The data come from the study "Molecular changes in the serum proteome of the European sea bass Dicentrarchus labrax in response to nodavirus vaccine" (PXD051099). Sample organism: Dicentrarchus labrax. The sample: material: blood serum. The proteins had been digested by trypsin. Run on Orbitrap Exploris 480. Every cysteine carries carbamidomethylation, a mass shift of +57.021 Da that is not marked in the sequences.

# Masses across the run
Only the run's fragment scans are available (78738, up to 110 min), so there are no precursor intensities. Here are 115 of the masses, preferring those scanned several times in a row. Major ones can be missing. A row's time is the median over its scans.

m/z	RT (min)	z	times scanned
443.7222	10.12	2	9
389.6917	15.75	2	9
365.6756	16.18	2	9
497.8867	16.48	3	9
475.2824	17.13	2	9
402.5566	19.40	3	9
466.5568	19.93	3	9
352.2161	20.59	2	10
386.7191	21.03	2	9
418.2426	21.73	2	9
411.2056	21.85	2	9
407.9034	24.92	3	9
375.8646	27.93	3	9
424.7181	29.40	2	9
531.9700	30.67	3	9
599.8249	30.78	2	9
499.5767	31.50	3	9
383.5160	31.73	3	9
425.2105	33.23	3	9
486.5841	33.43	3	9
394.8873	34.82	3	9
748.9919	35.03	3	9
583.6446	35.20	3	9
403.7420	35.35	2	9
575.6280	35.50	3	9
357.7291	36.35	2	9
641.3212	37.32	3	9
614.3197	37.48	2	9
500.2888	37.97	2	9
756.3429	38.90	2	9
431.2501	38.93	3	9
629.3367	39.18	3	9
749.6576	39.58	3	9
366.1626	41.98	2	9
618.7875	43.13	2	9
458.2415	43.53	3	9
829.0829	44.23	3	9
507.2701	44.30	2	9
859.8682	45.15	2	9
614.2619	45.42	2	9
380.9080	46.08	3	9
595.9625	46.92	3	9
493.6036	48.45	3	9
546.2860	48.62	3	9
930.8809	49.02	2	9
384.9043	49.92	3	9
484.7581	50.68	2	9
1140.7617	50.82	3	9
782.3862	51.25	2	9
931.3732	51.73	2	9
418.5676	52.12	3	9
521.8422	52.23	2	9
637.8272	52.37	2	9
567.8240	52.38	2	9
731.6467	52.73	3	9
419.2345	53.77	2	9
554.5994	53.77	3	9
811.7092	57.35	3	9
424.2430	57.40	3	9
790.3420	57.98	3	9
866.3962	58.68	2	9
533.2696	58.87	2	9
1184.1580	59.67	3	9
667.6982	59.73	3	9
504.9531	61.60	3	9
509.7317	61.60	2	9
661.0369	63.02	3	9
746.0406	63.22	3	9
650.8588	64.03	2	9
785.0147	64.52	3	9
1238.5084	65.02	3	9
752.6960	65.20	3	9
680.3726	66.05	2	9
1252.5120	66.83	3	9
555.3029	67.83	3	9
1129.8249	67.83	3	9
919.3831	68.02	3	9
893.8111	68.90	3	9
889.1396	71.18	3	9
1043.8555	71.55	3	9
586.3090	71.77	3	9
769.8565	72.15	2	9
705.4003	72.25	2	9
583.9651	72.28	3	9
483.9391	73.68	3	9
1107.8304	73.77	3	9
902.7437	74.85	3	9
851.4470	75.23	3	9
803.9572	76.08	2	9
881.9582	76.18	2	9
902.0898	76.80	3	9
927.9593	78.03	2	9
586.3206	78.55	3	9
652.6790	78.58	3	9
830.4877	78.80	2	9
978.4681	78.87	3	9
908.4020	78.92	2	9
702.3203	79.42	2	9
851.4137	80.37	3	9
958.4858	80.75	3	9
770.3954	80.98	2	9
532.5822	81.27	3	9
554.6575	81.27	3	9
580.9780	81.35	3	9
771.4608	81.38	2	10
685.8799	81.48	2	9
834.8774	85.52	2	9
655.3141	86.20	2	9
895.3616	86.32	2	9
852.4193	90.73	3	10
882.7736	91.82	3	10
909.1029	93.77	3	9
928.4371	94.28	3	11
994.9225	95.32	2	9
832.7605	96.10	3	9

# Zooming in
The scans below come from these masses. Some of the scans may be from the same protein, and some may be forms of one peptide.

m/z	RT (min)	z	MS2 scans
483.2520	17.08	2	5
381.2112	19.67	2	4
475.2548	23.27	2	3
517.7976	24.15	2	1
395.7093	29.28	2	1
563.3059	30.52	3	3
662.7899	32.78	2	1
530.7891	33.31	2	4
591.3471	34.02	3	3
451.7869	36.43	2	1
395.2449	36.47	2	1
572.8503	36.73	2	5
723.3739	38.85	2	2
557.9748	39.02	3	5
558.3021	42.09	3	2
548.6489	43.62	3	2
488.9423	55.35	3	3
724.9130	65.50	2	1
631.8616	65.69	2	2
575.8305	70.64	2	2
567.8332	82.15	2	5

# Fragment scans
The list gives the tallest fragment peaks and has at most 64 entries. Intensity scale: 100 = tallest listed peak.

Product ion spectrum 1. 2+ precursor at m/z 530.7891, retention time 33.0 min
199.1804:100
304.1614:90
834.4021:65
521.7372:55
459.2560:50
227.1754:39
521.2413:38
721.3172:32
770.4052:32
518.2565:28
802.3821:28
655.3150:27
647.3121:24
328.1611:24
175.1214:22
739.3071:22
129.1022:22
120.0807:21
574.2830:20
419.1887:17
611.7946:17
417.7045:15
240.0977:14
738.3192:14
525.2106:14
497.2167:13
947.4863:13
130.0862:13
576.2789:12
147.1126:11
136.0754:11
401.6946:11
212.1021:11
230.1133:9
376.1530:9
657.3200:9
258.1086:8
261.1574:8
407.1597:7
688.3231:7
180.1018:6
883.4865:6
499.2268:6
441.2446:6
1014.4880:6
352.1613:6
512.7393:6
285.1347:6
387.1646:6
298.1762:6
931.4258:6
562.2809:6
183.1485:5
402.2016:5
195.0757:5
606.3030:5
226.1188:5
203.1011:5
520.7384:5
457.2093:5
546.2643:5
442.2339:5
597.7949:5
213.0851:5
Proposed peptide: IIIM[Oxidation]DPTNK
Reliability: very strong
Not ruled out: nothing close
Source protein: Complement C3 (LOC127354389, A0A8C4HN87)
Fragment annotation: a2+ = 199.1804, y7+ = 834.4021, y4+ = 459.2560, b2+ = 227.1754, y6+ = 721.3172, y7-CH4SO+ = 770.4052, y1-H2O+ = 129.1022, y5+ = 574.2830, y7++ = 417.7045, y8+ = 947.4863, y1-NH3+ = 130.0862, y1+ = 147.1126, int. IM[Oxidation]D = 376.1530, y6-CH4SO+ = 657.3200, y2+ = 261.1574, y8-CH4SO+ = 883.4865, y4-H2O+ = 441.2446, y6-H2O++ = 352.1613, y4-NH3+ = 442.2339

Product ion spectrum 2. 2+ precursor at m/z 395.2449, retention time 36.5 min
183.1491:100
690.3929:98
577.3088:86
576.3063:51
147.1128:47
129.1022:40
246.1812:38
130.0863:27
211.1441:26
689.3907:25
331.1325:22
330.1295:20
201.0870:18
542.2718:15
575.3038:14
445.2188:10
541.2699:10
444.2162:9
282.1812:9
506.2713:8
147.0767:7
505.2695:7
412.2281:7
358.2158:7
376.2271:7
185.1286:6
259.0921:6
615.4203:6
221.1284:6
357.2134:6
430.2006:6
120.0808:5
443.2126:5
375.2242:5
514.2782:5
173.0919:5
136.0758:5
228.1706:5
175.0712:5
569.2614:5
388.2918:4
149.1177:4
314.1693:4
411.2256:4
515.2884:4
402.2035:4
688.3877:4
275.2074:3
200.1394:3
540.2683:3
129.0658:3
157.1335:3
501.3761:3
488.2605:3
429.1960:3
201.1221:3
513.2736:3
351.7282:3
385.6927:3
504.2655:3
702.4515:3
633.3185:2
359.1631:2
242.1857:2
Proposed peptide: SSNILKK
Reliability: strong
Not ruled out: nothing close
Source protein: Complement C3 (LOC127354389, A0A8C4HN87)
Fragment annotation: y1+ = 147.1128, y1-H2O+ = 129.1022, y1-NH3+ = 130.0863, a2+ = 147.0767, y5+ = 615.4203, b2+ = 175.0712, y3+ = 388.2918, y2+ = 275.2074, y4+ = 501.3761, y6++ = 351.7282, y6+ = 702.4515

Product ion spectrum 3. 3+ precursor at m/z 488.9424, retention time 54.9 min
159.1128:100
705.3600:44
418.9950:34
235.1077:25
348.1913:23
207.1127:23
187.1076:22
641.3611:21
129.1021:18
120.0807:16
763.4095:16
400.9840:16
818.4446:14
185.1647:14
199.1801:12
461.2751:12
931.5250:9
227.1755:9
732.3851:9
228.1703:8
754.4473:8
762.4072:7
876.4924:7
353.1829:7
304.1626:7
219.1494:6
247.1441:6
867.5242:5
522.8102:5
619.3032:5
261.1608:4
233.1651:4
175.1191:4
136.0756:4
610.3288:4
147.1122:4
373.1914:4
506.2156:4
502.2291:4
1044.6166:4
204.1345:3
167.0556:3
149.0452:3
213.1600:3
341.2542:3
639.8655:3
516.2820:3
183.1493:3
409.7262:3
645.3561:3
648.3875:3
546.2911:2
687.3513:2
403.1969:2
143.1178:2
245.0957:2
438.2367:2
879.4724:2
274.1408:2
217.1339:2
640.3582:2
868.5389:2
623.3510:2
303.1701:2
Proposed peptide: SVSFIIIPM[Oxidation]KEGK
Reliability: very strong
Not ruled out: nothing close
Source protein: Complement C3 (LOC127354389, A0A8C4HN87)
Fragment annotation: a2+ = 159.1128, y6+ = 705.3600, int. SF = 235.1077, int. SFI = 348.1913, int. SF-CO = 207.1127, b2+ = 187.1076, y6-CH4SO+ = 641.3611, y1-H2O+ = 129.1021, imm F = 120.0807, y7+ = 818.4446, int. II-CO = 199.1801, y4+ = 461.2751, y8+ = 931.5250, int. II = 227.1755, y7-CH4SO+ = 754.4473, y6++ = 353.1829, y9++ = 522.8102, int. FI = 261.1608, int. FI-CO = 233.1651, y1+ = 147.1122, int. PM[Oxidation]K = 373.1914, y9+ = 1044.6166, y2+ = 204.1345, y11++ = 639.8655, b5-H2O+ = 516.2820, y7++ = 409.7262, y6-H2O+ = 687.3513, b4-H2O+ = 403.1969, int. PM[Oxidation] = 245.0957, b3+ = 274.1408

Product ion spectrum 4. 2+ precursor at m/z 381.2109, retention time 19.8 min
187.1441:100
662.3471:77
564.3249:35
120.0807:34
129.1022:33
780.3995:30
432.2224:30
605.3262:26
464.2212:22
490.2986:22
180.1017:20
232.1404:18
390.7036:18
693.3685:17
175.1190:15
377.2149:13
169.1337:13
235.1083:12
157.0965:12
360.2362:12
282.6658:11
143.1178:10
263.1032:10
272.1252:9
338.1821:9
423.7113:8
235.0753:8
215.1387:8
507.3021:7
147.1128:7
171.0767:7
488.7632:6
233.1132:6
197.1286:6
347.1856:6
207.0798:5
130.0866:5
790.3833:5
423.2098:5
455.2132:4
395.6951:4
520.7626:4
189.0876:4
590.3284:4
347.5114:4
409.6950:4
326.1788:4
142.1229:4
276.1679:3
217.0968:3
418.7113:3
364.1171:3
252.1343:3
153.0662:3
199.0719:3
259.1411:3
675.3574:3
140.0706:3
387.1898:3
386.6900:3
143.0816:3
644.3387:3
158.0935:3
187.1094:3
Proposed peptide: VGDLTTR
Reliability: very strong
Not ruled out: nothing close
Source protein: Complement C3 (LOC127354389, A0A8C4HN87)
Fragment annotation: y6+ = 662.3471, a2+ = 129.1022, y5+ = 605.3262, y4+ = 490.2986, y1+ = 175.1190, y3+ = 377.2149, b2+ = 157.0965, b3+ = 272.1252, y2+ = 276.1679, y2-NH3+ = 259.1411, int. GDLT = 387.1898, y6-H2O+ = 644.3387, y1-NH3+ = 158.0935
Probably mixed in: TLM[Oxidation]SEGFKGR [z=3] - b2+ = 215.1387, y2+ = 232.1404, y3+ = 360.2362, y4+ = 507.3021, y5+ = 564.3249, y6+ = 693.3685, y7+ = 780.3995

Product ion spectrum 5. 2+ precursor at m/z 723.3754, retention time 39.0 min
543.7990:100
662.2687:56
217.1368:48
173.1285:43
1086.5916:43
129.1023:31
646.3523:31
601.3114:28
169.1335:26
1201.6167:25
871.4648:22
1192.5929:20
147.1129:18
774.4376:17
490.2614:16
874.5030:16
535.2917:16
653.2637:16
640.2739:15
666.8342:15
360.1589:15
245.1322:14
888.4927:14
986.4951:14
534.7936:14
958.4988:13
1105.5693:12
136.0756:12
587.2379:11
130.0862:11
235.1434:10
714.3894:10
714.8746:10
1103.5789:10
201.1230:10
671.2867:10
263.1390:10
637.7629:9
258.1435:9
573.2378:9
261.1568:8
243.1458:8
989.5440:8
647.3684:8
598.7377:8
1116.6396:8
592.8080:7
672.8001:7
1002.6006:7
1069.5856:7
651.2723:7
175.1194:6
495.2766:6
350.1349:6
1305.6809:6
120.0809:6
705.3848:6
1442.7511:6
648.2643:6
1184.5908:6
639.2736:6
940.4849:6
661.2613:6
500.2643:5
Proposed peptide: IMDPTNKGVGGTQK
Reliability: very strong
Not ruled out: nothing close
Source protein: Complement C3 (LOC127354389, A0A8C4HN87)
Fragment annotation: y11++ = 543.7990, a2+ = 217.1368, y11+ = 1086.5916, y1-H2O+ = 129.1023, y7+ = 646.3523, y12++ = 601.3114, y12+ = 1201.6167, y9-NH3+ = 871.4648, y1+ = 147.1129, y5+ = 490.2614, y11-NH3++ = 535.2917, y13++ = 666.8342, b3+ = 360.1589, b2+ = 245.1322, y9+ = 888.4927, y11-H2O++ = 534.7936, y1-NH3+ = 130.0862, y2-NH3+ = 258.1435, int. NK = 243.1458, y10+ = 989.5440, y10++ = 495.2766, y12-NH3+ = 1184.5908

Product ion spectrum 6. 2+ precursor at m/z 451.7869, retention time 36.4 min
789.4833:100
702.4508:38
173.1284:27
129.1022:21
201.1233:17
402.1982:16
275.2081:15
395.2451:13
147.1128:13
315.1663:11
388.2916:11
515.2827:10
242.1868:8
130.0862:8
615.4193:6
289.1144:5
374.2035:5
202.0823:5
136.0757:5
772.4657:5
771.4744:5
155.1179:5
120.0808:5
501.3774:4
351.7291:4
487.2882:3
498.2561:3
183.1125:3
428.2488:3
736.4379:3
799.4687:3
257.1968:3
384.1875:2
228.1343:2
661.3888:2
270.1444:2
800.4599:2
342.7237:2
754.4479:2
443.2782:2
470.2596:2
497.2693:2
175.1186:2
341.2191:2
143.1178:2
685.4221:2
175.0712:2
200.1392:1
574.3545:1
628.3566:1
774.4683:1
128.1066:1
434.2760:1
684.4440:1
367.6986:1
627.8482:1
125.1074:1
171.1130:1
Against scan 2, this peptide measures about 113.08 Da heavier. Shared peaks include scan 2's y1+, y2+, y3+, y4+, y5+, y6+ and y6++.
Proposed peptide: ISSNILKK
Reliability: very strong
Not ruled out: nothing close
Source protein: Complement C3 (LOC127354389, A0A8C4HN87)
Fragment annotation: y7+ = 789.4833, y6+ = 702.4508, a2+ = 173.1284, y1-H2O+ = 129.1022, b2+ = 201.1233, b4+ = 402.1982, y2+ = 275.2081, y7++ = 395.2451, y1+ = 147.1128, int. SNI = 315.1663, y3+ = 388.2916, b5+ = 515.2827, int. LK = 242.1868, y1-NH3+ = 130.0862, y5+ = 615.4193, int. SSN = 289.1144, a4+ = 374.2035, int. SN = 202.0823, y7-H2O+ = 771.4744, y4+ = 501.3774, y6++ = 351.7291, a5+ = 487.2882, b5-NH3+ = 498.2561, b2-H2O+ = 183.1125, int. SNIL = 428.2488, y2-H2O+ = 257.1968, b4-H2O+ = 384.1875, int. NI = 228.1343, b3-H2O+ = 270.1444, y6-H2O++ = 342.7237, precursor-NH3++ = 443.2782, b5-H2O+ = 497.2693, int. NIL = 341.2191, y6-NH3+ = 685.4221, int. SS = 175.0712, int. NI-CO = 200.1392, y6-H2O+ = 684.4440

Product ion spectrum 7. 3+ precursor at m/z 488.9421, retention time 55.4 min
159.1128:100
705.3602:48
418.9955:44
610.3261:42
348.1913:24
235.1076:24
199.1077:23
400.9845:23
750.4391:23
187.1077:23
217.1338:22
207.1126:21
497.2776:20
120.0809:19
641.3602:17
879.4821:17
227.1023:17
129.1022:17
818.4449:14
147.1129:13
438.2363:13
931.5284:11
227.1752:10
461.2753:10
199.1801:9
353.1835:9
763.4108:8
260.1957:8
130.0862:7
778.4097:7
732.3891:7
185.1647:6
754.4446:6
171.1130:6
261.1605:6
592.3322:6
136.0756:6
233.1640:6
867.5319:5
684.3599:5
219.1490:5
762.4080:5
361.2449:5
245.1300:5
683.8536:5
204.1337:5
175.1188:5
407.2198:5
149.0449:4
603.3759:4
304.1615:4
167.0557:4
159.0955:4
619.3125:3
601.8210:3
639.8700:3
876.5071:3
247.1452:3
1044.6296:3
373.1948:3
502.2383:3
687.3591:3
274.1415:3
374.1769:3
Same precursor as scan 3 and at about the same time. Recurring here: scan 3's b3+, y1+, y2+, y4+, y6+, y6++, y7+ and y8+.
Proposed peptide: SVSFIIIPM[Oxidation]KEGK
Reliability: very strong
Not ruled out: nothing close
Source protein: Complement C3 (LOC127354389, A0A8C4HN87)
Fragment annotation: a2+ = 159.1128, y6+ = 705.3602, int. SFI = 348.1913, b2+ = 187.1077, imm F = 120.0809, y6-CH4SO+ = 641.3602, y1-H2O+ = 129.1022, y7+ = 818.4449, y1+ = 147.1129, y8+ = 931.5284, y4+ = 461.2753, y6++ = 353.1835, y1-NH3+ = 130.0862, y7-CH4SO+ = 754.4446, y8-CH4SO+ = 867.5319, y2+ = 204.1337, b3+ = 274.1415

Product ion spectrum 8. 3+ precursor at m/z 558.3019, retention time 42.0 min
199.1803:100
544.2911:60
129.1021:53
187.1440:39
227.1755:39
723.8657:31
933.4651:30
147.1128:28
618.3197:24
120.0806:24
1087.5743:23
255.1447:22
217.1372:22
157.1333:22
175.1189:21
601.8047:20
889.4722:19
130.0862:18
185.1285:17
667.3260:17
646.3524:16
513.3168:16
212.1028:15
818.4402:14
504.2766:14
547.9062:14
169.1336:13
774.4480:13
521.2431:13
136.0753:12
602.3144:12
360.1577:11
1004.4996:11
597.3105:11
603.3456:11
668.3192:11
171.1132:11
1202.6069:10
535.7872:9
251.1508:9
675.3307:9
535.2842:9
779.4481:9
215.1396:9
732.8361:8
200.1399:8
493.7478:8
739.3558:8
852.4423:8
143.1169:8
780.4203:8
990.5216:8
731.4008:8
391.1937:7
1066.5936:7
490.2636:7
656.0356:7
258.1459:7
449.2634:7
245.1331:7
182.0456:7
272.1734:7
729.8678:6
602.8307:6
Compared with scan 5, this peptide measures about 227.15 Da heavier. The peaks in common include that scan's y1+, y5+ and y7+.
Proposed peptide: IIIMDPTN[Deamidated]KGVGGTQK
Reliability: very strong
Not ruled out: nothing close
Source protein: Complement C3 (LOC127354389, A0A8C4HN87)
Fragment annotation: a2+ = 199.1803, y11++ = 544.2911, y1-H2O+ = 129.1021, b2+ = 227.1755, y14++ = 723.8657, y1+ = 147.1128, y11+ = 1087.5743, int. IM-CO = 217.1372, y12++ = 601.8047, y9+ = 889.4722, y1-NH3+ = 130.0862, y13++ = 667.3260, y7+ = 646.3524, y8+ = 774.4480, int. IMD = 360.1577, y12+ = 1202.6069, y11-H2O++ M+1 = 535.7872, y11-H2O++ = 535.2842, y10+ = 990.5216, y5+ = 490.2636, y2-NH3+ = 258.1459, int. IM = 245.1331

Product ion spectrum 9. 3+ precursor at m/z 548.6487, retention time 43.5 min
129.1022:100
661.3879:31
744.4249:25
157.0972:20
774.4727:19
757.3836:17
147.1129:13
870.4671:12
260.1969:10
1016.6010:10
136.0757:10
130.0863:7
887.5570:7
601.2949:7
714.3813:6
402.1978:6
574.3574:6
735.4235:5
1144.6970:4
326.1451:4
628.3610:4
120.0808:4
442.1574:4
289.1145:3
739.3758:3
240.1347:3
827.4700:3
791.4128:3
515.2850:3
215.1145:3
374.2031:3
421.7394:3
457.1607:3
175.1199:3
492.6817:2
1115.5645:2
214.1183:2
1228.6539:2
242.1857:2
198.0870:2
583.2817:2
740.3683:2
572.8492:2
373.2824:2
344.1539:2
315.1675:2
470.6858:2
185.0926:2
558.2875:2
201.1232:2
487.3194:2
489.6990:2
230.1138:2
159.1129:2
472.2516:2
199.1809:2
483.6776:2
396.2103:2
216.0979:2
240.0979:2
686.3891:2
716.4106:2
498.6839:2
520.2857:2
Proposed peptide: GVGGTQKEIISSNILK
Reliability: very strong
Not ruled out: nothing close
Source protein: Complement C3 (LOC127354389, A0A8C4HN87)
Fragment annotation: a2+ = 129.1022, y6+ = 661.3879, y14++ = 744.4249, b2+ = 157.0972, y7+ = 774.4727, b8+ = 757.3836, y1+ = 147.1129, b9+ = 870.4671, y2+ = 260.1969, y9+ = 1016.6010, y1-NH3+ = 130.0863, y8+ = 887.5570, int. ISSN = 402.1978, y5+ = 574.3574, y14-H2O++ = 735.4235, y10+ = 1144.6970, y11-NH3++ = 628.3610, int. SSN = 289.1145, b8-H2O+ = 739.3758, b3+ = 214.1183, y2-H2O+ = 242.1857, int. GGT-H2O = 198.0870, y10++ = 572.8492, y3+ = 373.2824, int. GGTQ = 344.1539, int. SNI = 315.1675, int. IS = 201.1232, y4+ = 487.3194, int. TQ = 230.1138, int. GGT = 216.0979

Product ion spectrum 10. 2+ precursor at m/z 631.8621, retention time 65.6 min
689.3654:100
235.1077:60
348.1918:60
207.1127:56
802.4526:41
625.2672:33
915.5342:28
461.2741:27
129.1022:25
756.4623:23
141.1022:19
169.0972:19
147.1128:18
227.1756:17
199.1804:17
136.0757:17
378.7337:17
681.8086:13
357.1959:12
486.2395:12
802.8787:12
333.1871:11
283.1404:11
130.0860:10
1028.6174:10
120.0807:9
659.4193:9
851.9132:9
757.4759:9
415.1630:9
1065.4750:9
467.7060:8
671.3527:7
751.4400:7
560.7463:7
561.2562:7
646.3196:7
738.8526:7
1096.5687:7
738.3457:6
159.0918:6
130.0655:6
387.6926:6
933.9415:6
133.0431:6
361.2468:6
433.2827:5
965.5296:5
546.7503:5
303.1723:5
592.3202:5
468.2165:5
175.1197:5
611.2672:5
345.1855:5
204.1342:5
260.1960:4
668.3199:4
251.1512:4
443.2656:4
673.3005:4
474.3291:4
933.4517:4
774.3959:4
Proposed peptide: SFIIIPMKEGK
Reliability: very strong
Not ruled out: nothing close
Source protein: Complement C3 (LOC127354389, A0A8C4HN87)
Fragment annotation: y6+ = 689.3654, b2+ = 235.1077, b3+ = 348.1918, a2+ = 207.1127, b7+ = 802.4526, y8+ = 915.5342, b4+ = 461.2741, y1-H2O+ = 129.1022, y1+ = 147.1128, int. II = 227.1756, int. II-CO = 199.1804, int. PMK = 357.1959, int. PMKE = 486.2395, y1-NH3+ = 130.0860, y9+ = 1028.6174, imm F = 120.0807, y6-H2O+ = 671.3527, a4+ = 433.2827, y6++ = 345.1855, y2+ = 204.1342, b4-H2O+ = 443.2656

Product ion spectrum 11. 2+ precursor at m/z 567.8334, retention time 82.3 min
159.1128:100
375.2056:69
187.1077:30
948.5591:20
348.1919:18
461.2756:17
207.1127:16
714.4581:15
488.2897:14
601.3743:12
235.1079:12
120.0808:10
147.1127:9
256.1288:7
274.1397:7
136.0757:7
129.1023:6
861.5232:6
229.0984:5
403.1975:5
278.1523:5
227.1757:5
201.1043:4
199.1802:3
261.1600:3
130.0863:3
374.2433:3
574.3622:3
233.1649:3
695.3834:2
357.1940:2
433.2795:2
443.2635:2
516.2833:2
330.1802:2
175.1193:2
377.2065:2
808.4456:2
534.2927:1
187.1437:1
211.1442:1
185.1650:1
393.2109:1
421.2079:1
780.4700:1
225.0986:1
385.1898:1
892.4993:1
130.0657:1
Against scan 7, the neutral mass is about 330.15 Da lighter. Recurring here: that scan's b2+, b3+ and y1+. Moved by the same mass: scan 7's y6+ to 375.2056 (y3+ here), y7+ to 488.2897 (y4+ here), y8+ to 601.3743 (y5+ here).
Proposed peptide: SVSFIIIPMK
Reliability: very strong
Not ruled out: nothing close
Source protein: Complement C3 (LOC127354389, A0A8C4HN87)
Fragment annotation: a2+ = 159.1128, y3+ = 375.2056, b2+ = 187.1077, y8+ = 948.5591, int. SFI = 348.1919, int. SFII = 461.2756, int. SF-CO = 207.1127, y6+ = 714.4581, y4+ = 488.2897, y5+ = 601.3743, int. SF = 235.1079, imm F = 120.0808, y1+ = 147.1127, b3-H2O+ = 256.1288, b3+ = 274.1397, y1-H2O+ = 129.1023, y7+ = 861.5232, int. PM = 229.0984, b4-H2O+ = 403.1975, y2+ = 278.1523, int. II = 227.1757, int. PM-CO = 201.1043, int. II-CO = 199.1802, int. FI = 261.1600, y1-NH3+ = 130.0863, int. FII = 374.2433, int. FI-CO = 233.1649, y3-H2O+ = 357.1940, b5-H2O+ = 516.2833, int. SFI-H2O = 330.1802, b5+ = 534.2927, int. IP = 211.1442, a4+ = 393.2109, b4+ = 421.2079

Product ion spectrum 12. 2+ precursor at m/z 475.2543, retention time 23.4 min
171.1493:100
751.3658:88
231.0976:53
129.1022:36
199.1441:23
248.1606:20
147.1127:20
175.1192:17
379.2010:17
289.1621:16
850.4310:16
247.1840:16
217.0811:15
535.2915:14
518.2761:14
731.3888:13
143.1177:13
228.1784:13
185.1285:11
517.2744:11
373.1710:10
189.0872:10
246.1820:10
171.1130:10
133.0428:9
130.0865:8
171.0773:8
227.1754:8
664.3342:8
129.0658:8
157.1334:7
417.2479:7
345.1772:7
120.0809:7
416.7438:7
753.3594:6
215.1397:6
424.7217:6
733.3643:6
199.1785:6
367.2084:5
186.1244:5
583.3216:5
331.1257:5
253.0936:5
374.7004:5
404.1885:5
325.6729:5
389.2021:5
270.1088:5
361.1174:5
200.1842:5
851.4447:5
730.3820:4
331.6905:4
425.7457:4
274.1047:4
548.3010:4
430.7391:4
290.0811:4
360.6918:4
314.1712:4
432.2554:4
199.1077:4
Proposed peptide: VVSEGVMTK
Reliability: very strong
Not ruled out: nothing close
Source protein: Complement C3 (LOC127354389, A0A8C4HN87)
Fragment annotation: a2+ = 171.1493, y7+ = 751.3658, y1-H2O+ = 129.1022, b2+ = 199.1441, y2+ = 248.1606, y1+ = 147.1127, y3+ = 379.2010, y8+ = 850.4310, y5+ = 535.2915, int. VSEG = 373.1710, y1-NH3+ = 130.0865, y6+ = 664.3342, int. SEG = 274.1047
Probably mixed in: TDNVLDNR [z=2] - y1+ = 175.1192, b2+ = 217.0811, y2+ = 289.1621, b3+ = 331.1257, y3+ = 404.1885, y4+ = 517.2744, y6+ = 730.3820

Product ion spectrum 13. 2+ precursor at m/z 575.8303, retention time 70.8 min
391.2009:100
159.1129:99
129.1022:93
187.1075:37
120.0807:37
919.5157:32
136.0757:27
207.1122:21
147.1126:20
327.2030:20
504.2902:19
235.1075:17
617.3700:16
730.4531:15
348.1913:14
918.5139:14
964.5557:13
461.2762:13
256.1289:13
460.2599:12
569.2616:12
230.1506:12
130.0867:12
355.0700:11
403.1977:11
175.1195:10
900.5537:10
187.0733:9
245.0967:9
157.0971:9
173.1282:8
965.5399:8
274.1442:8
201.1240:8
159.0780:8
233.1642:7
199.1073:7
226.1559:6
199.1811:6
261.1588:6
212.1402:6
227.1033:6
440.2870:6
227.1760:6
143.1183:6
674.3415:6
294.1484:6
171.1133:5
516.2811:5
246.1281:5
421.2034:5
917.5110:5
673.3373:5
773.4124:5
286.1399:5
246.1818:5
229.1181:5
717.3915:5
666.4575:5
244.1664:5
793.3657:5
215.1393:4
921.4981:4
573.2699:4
Relative to scan 11, the neutral mass is about 15.99 Da heavier. Shared peaks include scan 11's b2+, b4+ and y1+. Shifted by that mass: that scan's y2+ to 294.1484, y3+ to 391.2009, y4+ to 504.2902, y5+ to 617.3700, y6+ to 730.4531.
Proposed peptide: SVSFIIIPM[Oxidation]K
Reliability: very strong
Not ruled out: nothing close
Source protein: Complement C3 (LOC127354389, A0A8C4HN87)
Fragment annotation: y3+ = 391.2009, a2+ = 159.1129, y1-H2O+ = 129.1022, b2+ = 187.1075, imm F = 120.0807, int. SF-CO = 207.1122, y1+ = 147.1126, y3-CH4SO+ = 327.2030, y4+ = 504.2902, int. SF = 235.1075, y5+ = 617.3700, y6+ = 730.4531, int. SFI = 348.1913, y8+ = 964.5557, int. SFII = 461.2762, b3-H2O+ = 256.1289, y2-CH4SO+ = 230.1506, y1-NH3+ = 130.0867, b4-H2O+ = 403.1977, y8-CH4SO+ = 900.5537, int. PM[Oxidation] = 245.0967, int. FI-CO = 233.1642, int. II-CO = 199.1811, int. FI = 261.1588, y4-CH4SO+ = 440.2870, int. II = 227.1760, y2+ = 294.1484, b5-H2O+ = 516.2811, b4+ = 421.2034, y6-CH4SO+ = 666.4575

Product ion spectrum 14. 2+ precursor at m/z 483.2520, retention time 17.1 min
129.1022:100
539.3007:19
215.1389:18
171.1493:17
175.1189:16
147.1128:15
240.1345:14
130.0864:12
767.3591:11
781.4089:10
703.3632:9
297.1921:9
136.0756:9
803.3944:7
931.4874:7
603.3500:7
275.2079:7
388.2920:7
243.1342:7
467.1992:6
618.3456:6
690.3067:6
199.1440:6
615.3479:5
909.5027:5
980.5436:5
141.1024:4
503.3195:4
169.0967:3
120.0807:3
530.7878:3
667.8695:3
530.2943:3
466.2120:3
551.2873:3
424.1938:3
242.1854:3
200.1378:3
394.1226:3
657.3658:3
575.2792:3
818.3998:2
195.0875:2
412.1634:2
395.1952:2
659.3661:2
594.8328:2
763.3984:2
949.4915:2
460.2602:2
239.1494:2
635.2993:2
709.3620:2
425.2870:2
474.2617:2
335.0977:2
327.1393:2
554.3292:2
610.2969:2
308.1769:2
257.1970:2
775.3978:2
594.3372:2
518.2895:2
Relative to scan 12, the neutral mass is about 16.00 Da heavier. Shared peaks include that scan's b2+ and y1+. Shifted by that mass: scan 12's y3+ to 395.1952, y5+ to 551.2873, y7+ to 767.3591.
Proposed peptide: VVSEGVM[Oxidation]TK
Reliability: very strong
Not ruled out: nothing close
Source protein: Complement C3 (LOC127354389, A0A8C4HN87)
Fragment annotation: y1-H2O+ = 129.1022, a2+ = 171.1493, y1+ = 147.1128, y1-NH3+ = 130.0864, y7+ = 767.3591, y7-CH4SO+ = 703.3632, b2+ = 199.1440, y5+ = 551.2873, y3+ = 395.1952

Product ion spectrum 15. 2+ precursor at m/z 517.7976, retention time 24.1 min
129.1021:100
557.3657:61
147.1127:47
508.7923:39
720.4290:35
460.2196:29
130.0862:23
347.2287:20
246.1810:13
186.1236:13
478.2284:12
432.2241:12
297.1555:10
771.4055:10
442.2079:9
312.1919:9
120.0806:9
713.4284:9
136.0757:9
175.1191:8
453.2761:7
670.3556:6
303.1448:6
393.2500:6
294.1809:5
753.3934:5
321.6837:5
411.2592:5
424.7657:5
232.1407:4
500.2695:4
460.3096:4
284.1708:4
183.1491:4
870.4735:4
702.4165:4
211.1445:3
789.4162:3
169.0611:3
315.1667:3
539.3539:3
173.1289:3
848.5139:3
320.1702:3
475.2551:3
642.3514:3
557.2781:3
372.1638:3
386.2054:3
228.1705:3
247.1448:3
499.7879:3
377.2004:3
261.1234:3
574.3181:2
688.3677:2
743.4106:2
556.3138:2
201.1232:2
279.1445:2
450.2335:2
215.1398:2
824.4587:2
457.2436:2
Proposed peptide: EGKYPITVK
Reliability: very strong
Not ruled out: nothing close
Source protein: Complement C3 (LOC127354389, A0A8C4HN87)
Fragment annotation: y1-H2O+ = 129.1021, y5+ = 557.3657, y1+ = 147.1127, precursor-H2O++ = 508.7923, y6+ = 720.4290, b4-H2O+ = 460.2196, y1-NH3+ = 130.0862, y3+ = 347.2287, y2+ = 246.1810, int. GK = 186.1236, b4+ = 478.2284, b3-H2O+ = 297.1555, b7-H2O+ = 771.4055, int. PIT = 312.1919, imm Y = 136.0757, y8++ = 453.2761, b6-H2O+ = 670.3556, int. PIT-H2O = 294.1809, int. PITV = 411.2592, y7++ = 424.7657, y4+ = 460.3096, int. PI-CO = 183.1491, b8-H2O+ = 870.4735, y6-H2O+ = 702.4165, int. PI = 211.1445, b7+ = 789.4162, b2-H2O+ = 169.0611, b3+ = 315.1667, y5-H2O+ = 539.3539, int. TV-CO = 173.1289, int. YPIT = 475.2551, b7-H2O++ = 386.2054, y2-H2O+ = 228.1705, int. YP = 261.1234, b6+ = 688.3677, int. TV = 201.1232, a4+ = 450.2335, int. IT = 215.1398

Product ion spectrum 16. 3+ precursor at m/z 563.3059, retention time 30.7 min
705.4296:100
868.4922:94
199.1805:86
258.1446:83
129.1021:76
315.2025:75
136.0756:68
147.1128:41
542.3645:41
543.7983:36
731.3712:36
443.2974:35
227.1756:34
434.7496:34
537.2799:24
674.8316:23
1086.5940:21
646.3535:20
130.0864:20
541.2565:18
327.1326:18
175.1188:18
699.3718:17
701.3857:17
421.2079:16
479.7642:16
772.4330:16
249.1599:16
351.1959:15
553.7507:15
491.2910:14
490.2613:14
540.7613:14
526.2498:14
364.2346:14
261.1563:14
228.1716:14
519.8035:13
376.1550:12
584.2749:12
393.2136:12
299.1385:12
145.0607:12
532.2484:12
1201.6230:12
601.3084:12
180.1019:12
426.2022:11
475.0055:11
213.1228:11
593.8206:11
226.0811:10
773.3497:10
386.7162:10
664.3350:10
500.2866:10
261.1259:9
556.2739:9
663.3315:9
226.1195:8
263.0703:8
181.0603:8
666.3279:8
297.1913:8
Relative to scan 1, this peptide measures about 627.33 Da heavier. Shared peaks include scan 1's b2+ and y1+. Shifted by that mass, divided by the ion's charge: scan 1's y4+ to 1086.5940 (y11+ here), y5+ to 1201.6230 (y12+ here), y7++ to 731.3712 (y14++ here).
Proposed peptide: IIIM[Oxidation]DPTNKGVGGTQK
Reliability: very strong
Not ruled out: nothing close
Source protein: Complement C3 (LOC127354389, A0A8C4HN87)
Fragment annotation: a2+ = 199.1805, y2-NH3+ = 258.1446, y1-H2O+ = 129.1021, y1+ = 147.1128, y11++ = 543.7983, y14++ = 731.3712, b2+ = 227.1756, y13++ = 674.8316, y11+ = 1086.5940, y7+ = 646.3535, y1-NH3+ = 130.0864, b6+ = 699.3718, y5+ = 490.2613, int. IM[Oxidation]D = 376.1550, y12+ = 1201.6230, y12++ = 601.3084, y3-NH3++ = 180.1019, y13-NH3++ = 666.3279

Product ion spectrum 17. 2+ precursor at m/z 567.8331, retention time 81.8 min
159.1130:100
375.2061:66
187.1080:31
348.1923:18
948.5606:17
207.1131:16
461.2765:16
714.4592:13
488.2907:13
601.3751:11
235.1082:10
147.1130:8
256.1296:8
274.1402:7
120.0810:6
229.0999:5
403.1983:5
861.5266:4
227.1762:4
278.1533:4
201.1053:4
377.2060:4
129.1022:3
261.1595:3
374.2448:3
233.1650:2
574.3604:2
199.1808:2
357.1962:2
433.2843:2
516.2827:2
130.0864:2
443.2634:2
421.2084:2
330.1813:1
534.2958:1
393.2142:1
Same precursor as scan 11. Recurring here: that scan's y1+, y2+, y3+, y4+, y5+, y6+, y7+ and y8+.
Proposed peptide: SVSFIIIPMK
Reliability: very strong
Not ruled out: nothing close
Source protein: Complement C3 (LOC127354389, A0A8C4HN87)
Fragment annotation: a2+ = 159.1130, y3+ = 375.2061, b2+ = 187.1080, int. SFI = 348.1923, y8+ = 948.5606, int. SF-CO = 207.1131, int. SFII = 461.2765, y6+ = 714.4592, y4+ = 488.2907, y5+ = 601.3751, int. SF = 235.1082, y1+ = 147.1130, b3-H2O+ = 256.1296, b3+ = 274.1402, imm F = 120.0810, int. PM = 229.0999, b4-H2O+ = 403.1983, y7+ = 861.5266, int. II = 227.1762, y2+ = 278.1533, int. PM-CO = 201.1053, y1-H2O+ = 129.1022, int. FI = 261.1595, int. FII = 374.2448, int. FI-CO = 233.1650, int. II-CO = 199.1808, y3-H2O+ = 357.1962, b5-H2O+ = 516.2827, y1-NH3+ = 130.0864, b4+ = 421.2084, int. SFI-H2O = 330.1813, b5+ = 534.2958, a4+ = 393.2142

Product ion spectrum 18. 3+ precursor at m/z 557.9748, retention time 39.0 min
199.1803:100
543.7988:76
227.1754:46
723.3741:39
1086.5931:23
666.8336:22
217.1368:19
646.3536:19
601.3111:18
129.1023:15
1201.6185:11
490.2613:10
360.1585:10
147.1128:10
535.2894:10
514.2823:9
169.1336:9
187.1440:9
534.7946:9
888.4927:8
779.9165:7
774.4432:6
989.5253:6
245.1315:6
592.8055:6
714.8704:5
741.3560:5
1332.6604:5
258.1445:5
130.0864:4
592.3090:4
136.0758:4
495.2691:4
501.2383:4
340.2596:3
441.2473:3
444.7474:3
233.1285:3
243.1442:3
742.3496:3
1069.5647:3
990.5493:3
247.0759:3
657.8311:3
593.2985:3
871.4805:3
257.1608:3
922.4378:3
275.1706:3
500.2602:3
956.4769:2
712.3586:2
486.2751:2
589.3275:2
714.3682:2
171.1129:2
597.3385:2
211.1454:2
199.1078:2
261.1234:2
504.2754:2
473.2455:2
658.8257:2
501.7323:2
Against scan 8, this peptide measures about 0.98 Da lighter. Shared peaks include that scan's b2+, y1+, y5+, y7+ and y8+. Moved by the same mass, divided by the ion's charge: scan 8's y9+ to 888.4927, y10+ to 989.5253, y11+ to 1086.5931, y11++ to 543.7988, y12+ to 1201.6185.
Proposed peptide: IIIMDPTNKGVGGTQK
Reliability: very strong
Not ruled out: nothing close
Source protein: Complement C3 (LOC127354389, A0A8C4HN87)
Fragment annotation: a2+ = 199.1803, y11++ = 543.7988, b2+ = 227.1754, y14++ = 723.3741, y11+ = 1086.5931, y13++ = 666.8336, int. IM-CO = 217.1368, y7+ = 646.3536, y12++ = 601.3111, y1-H2O+ = 129.1023, y12+ = 1201.6185, y5+ = 490.2613, int. IMD = 360.1585, y1+ = 147.1128, y11-NH3++ = 535.2894, y11-H2O++ = 534.7946, y9+ = 888.4927, y15++ = 779.9165, y8+ = 774.4432, y10+ = 989.5253, int. IM = 245.1315, y12-NH3++ = 592.8055, y14-NH3++ = 714.8704, y13+ = 1332.6604, y2-NH3+ = 258.1445, y1-NH3+ = 130.0864, y12-H2O++ = 592.3090, y10++ = 495.2691, b3+ = 340.2596, int. PTNK = 441.2473, y9++ = 444.7474, int. NK = 243.1442, y11-NH3+ = 1069.5647, int. MD = 247.0759, y13-H2O++ = 657.8311, y2-H2O+ = 257.1608, y2+ = 275.1706, y6+ = 589.3275, y14-H2O++ = 714.3682, int. PT-CO = 171.1129, int. PTNKGV = 597.3385, int. PT = 199.1078, int. IIMD = 473.2455

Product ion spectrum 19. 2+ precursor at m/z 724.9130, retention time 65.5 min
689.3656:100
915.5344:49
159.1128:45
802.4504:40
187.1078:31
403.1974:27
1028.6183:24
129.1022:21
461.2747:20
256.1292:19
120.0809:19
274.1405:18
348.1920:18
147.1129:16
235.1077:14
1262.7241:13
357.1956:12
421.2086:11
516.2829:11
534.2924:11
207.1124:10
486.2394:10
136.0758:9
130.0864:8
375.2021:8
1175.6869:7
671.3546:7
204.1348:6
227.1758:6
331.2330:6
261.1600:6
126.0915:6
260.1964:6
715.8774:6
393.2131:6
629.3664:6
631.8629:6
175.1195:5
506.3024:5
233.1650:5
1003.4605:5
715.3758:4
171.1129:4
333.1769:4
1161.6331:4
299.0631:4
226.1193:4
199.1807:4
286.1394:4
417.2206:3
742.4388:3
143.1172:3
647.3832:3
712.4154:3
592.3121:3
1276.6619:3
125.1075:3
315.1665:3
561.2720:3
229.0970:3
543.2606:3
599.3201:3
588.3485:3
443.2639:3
Compared with scan 7, this peptide measures about 15.99 Da lighter. Shared peaks include that scan's b2+, b3+, y1+, y2+ and y4+. Moved by the same mass: that scan's y6+ to 689.3656, y7+ to 802.4504, y8+ to 915.5344.
Proposed peptide: SVSFIIIPMKEGK
Reliability: very strong
Not ruled out: nothing close
Source protein: Complement C3 (LOC127354389, A0A8C4HN87)
Fragment annotation: y6+ = 689.3656, y8+ = 915.5344, a2+ = 159.1128, y7+ = 802.4504, b2+ = 187.1078, b4-H2O+ = 403.1974, y9+ = 1028.6183, y1-H2O+ = 129.1022, y4+ = 461.2747, b3-H2O+ = 256.1292, imm F = 120.0809, b3+ = 274.1405, int. SFI = 348.1920, y1+ = 147.1129, int. SF = 235.1077, y11+ = 1262.7241, int. PMK = 357.1956, b4+ = 421.2086, b5-H2O+ = 516.2829, b5+ = 534.2924, int. SF-CO = 207.1124, int. PMKE = 486.2394, y1-NH3+ = 130.0864, y10+ = 1175.6869, y6-H2O+ = 671.3546, y2+ = 204.1348, int. II = 227.1758, int. FI = 261.1600, y7-NH3++ = 393.2131, b6-H2O+ = 629.3664, y11++ = 631.8629, y9-NH3++ = 506.3024, int. FI-CO = 233.1650, y3+ = 333.1769, int. II-CO = 199.1807, b6+ = 647.3832, y5+ = 592.3121, y3-H2O+ = 315.1665, int. PMKEG = 543.2606, y10++ = 588.3485, y4-H2O+ = 443.2639

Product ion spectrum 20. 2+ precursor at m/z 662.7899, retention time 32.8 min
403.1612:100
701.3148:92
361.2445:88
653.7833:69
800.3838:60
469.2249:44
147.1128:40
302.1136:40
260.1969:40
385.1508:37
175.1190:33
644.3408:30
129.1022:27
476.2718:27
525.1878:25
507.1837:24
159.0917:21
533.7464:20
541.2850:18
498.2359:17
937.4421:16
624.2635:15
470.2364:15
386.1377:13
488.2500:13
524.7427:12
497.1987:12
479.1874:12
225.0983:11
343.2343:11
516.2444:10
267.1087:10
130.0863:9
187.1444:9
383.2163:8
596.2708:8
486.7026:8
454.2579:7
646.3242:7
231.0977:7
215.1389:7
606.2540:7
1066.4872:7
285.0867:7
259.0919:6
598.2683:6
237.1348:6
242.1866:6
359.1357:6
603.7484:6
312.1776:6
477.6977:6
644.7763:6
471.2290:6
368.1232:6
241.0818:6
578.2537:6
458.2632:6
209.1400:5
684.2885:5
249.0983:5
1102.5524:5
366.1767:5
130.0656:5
Proposed peptide: EEEHVCSAAHR
Reliability: very strong
Not ruled out: nothing close
Source protein: Complement C3 (LOC127354389, A0A8C4HN87)
Fragment annotation: y6+ = 701.3148, precursor-H2O++ = 653.7833, y7+ = 800.3838, y8++ = 469.2249, y1+ = 175.1190, b4-H2O+ = 507.1837, y9++ = 533.7464, y5+ = 541.2850, y8+ = 937.4421, b5+ = 624.2635, y9-H2O++ = 524.7427, int. EH = 267.1087, y3+ = 383.2163, a5+ = 596.2708, a2+ = 231.0977, b5-H2O+ = 606.2540, y9+ = 1066.4872, b2+ = 259.0919, y10++ = 598.2683, int. HV = 237.1348, y2+ = 312.1776, b2-H2O+ = 241.0818, int. HV-CO = 209.1400, y6-NH3+ = 684.2885, int. EH-H2O = 249.0983, int. EHV = 366.1767

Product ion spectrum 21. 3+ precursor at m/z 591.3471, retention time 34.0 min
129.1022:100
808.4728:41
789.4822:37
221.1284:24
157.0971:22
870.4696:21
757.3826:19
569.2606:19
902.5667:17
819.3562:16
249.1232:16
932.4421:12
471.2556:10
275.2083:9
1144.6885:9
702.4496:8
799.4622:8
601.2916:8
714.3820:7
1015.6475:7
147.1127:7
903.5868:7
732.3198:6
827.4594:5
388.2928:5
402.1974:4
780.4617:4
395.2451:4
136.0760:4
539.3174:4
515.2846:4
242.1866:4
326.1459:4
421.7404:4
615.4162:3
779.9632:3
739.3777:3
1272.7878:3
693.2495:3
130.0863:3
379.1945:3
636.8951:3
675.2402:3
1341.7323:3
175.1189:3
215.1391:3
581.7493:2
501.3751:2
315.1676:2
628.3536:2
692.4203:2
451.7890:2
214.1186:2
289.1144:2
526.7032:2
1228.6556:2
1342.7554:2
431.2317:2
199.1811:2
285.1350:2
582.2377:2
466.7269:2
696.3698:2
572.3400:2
Compared with scan 9, the neutral mass is about 128.10 Da heavier. The peaks in common include scan 9's b2+, b3+, b8+, b9+ and y1+. Moved by the same mass: scan 9's y2+ to 388.2928 (y3+ here), y3+ to 501.3751 (y4+ here), y4+ to 615.4162 (y5+ here), y5+ to 702.4496 (y6+ here), y6+ to 789.4822 (y7+ here).
Proposed peptide: GVGGTQKEIISSNILKK
Reliability: very strong
Not ruled out: nothing close
Source protein: Complement C3 (LOC127354389, A0A8C4HN87)
Fragment annotation: a2+ = 129.1022, y15++ = 808.4728, y7+ = 789.4822, b2+ = 157.0971, b9+ = 870.4696, b8+ = 757.3826, y8+ = 902.5667, y2+ = 275.2083, y10+ = 1144.6885, y6+ = 702.4496, y15-H2O++ = 799.4622, y9+ = 1015.6475, y1+ = 147.1127, y3+ = 388.2928, int. ISSN = 402.1974, y14++ M+1 = 780.4617, y7++ = 395.2451, y15+++ = 539.3174, int. LK = 242.1866, y5+ = 615.4162, y14++ = 779.9632, b8-H2O+ = 739.3777, y11+ = 1272.7878, y1-NH3+ = 130.0863, b8++ = 379.1945, y11++ = 636.8951, y4+ = 501.3751, int. SNI = 315.1676, y12-NH3++ = 692.4203, y8++ = 451.7890, b3+ = 214.1186, int. SSN = 289.1144, y16+++ = 572.3400

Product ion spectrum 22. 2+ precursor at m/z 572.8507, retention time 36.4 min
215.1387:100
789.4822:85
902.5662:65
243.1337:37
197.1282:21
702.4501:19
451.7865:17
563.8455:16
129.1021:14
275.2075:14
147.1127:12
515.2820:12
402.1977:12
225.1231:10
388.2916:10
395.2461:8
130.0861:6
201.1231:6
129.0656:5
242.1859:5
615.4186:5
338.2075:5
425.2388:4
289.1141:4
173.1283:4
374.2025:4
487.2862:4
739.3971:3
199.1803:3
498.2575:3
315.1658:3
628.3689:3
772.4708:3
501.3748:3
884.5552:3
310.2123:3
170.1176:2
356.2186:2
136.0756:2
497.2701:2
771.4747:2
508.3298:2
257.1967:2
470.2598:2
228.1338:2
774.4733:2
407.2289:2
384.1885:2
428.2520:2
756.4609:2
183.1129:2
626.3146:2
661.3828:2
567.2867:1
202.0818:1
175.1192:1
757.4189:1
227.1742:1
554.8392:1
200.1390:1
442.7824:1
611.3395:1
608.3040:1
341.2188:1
Compared with scan 6, this peptide measures about 242.13 Da heavier. Recurring here: scan 6's y1+, y2+, y3+, y4+, y5+, y6+, y7+ and y7++.
Proposed peptide: EIISSNILKK
Reliability: very strong
Not ruled out: nothing close
Source protein: Complement C3 (LOC127354389, A0A8C4HN87)
Fragment annotation: a2+ = 215.1387, y7+ = 789.4822, y8+ = 902.5662, b2+ = 243.1337, y6+ = 702.4501, y8++ = 451.7865, precursor-H2O++ = 563.8455, y1-H2O+ = 129.1021, y2+ = 275.2075, y1+ = 147.1127, int. ISSN = 402.1977, b2-H2O+ = 225.1231, y3+ = 388.2916, y7++ = 395.2461, y1-NH3+ = 130.0861, int. IS = 201.1231, int. LK = 242.1859, y5+ = 615.4186, b3-H2O+ = 338.2075, b4-H2O+ = 425.2388, int. SSN = 289.1141, int. IS-CO = 173.1283, b7-H2O+ = 739.3971, int. II-CO = 199.1803, int. SNI = 315.1658, y4+ = 501.3748, y8-H2O+ = 884.5552, b3+ = 356.2186, y7-H2O+ = 771.4747, y9++ = 508.3298, y2-H2O+ = 257.1967, int. NI = 228.1338, int. SNIL = 428.2520, int. IS-H2O = 183.1129, b6-H2O+ = 626.3146, int. SN = 202.0818, int. II = 227.1742, int. NI-CO = 200.1390, y8-H2O++ = 442.7824, int. NIL = 341.2188

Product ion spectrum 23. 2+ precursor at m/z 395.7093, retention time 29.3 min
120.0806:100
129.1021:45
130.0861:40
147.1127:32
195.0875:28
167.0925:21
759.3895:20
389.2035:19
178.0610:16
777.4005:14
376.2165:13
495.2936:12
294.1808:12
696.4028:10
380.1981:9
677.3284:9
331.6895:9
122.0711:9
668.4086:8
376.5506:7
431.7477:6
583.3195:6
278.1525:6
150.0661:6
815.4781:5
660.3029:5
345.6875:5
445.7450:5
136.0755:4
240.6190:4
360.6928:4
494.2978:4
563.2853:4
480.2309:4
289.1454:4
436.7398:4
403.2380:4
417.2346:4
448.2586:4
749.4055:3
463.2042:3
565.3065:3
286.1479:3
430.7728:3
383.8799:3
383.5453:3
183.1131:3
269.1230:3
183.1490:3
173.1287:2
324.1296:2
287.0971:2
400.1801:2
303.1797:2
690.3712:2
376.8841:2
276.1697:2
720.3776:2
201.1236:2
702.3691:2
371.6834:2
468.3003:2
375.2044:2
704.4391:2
Proposed peptide: LNDGIMK
Reliability: very strong
Not ruled out: nothing close
Source protein: Complement C3 (LOC127354389, A0A8C4HN87)
Fragment annotation: y1-H2O+ = 129.1021, y1-NH3+ = 130.0861, y1+ = 147.1127, y6+ = 677.3284, y2+ = 278.1525, y6-NH3+ = 660.3029, y5+ = 563.2853, y4+ = 448.2586, b4+ = 400.1801

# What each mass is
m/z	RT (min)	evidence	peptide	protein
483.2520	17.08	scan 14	VVSEGVM[Oxidation]TK	Complement C3 (A0A8C4HN87)
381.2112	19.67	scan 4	VGDLTTR	Complement C3 (A0A8C4HN87)
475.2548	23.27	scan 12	VVSEGVMTK	Complement C3 (A0A8C4HN87)
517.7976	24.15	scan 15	EGKYPITVK	Complement C3 (A0A8C4HN87)
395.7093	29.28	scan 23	LNDGIMK	Complement C3 (A0A8C4HN87)
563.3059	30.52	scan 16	IIIM[Oxidation]DPTNKGVGGTQK	Complement C3 (A0A8C4HN87)
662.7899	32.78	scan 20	EEEHVCSAAHR	Complement C3 (A0A8C4HN87)
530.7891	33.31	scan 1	IIIM[Oxidation]DPTNK	Complement C3 (A0A8C4HN87)
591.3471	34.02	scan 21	GVGGTQKEIISSNILKK	Complement C3 (A0A8C4HN87)
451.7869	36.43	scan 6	ISSNILKK	Complement C3 (A0A8C4HN87)
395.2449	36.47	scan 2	SSNILKK	Complement C3 (A0A8C4HN87)
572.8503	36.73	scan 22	EIISSNILKK	Complement C3 (A0A8C4HN87)
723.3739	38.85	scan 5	IMDPTNKGVGGTQK	Complement C3 (A0A8C4HN87)
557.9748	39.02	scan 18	IIIMDPTNKGVGGTQK	Complement C3 (A0A8C4HN87)
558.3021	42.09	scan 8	IIIMDPTN[Deamidated]KGVGGTQK	Complement C3 (A0A8C4HN87)
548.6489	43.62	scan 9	GVGGTQKEIISSNILK	Complement C3 (A0A8C4HN87)
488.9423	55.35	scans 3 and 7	SVSFIIIPM[Oxidation]KEGK	Complement C3 (A0A8C4HN87)
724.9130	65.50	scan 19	SVSFIIIPMKEGK	Complement C3 (A0A8C4HN87)
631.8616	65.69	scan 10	SFIIIPMKEGK	Complement C3 (A0A8C4HN87)
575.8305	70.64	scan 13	SVSFIIIPM[Oxidation]K	Complement C3 (A0A8C4HN87)
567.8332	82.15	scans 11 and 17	SVSFIIIPMK	Complement C3 (A0A8C4HN87)

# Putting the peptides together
- Scans 1, 2, 3, 4, 5, 6, 7, 8, 9, 10, 11, 12, 13, 14, 15, 16, 17, 18, 19, 20, 21, 22 and 23: 16 peptides of Complement C3 (LOC127354389, A0A8C4HN87). These scans cover residues 852-862, 872-897, 905-911, 915-923 and 927-952 of its 1641 residues.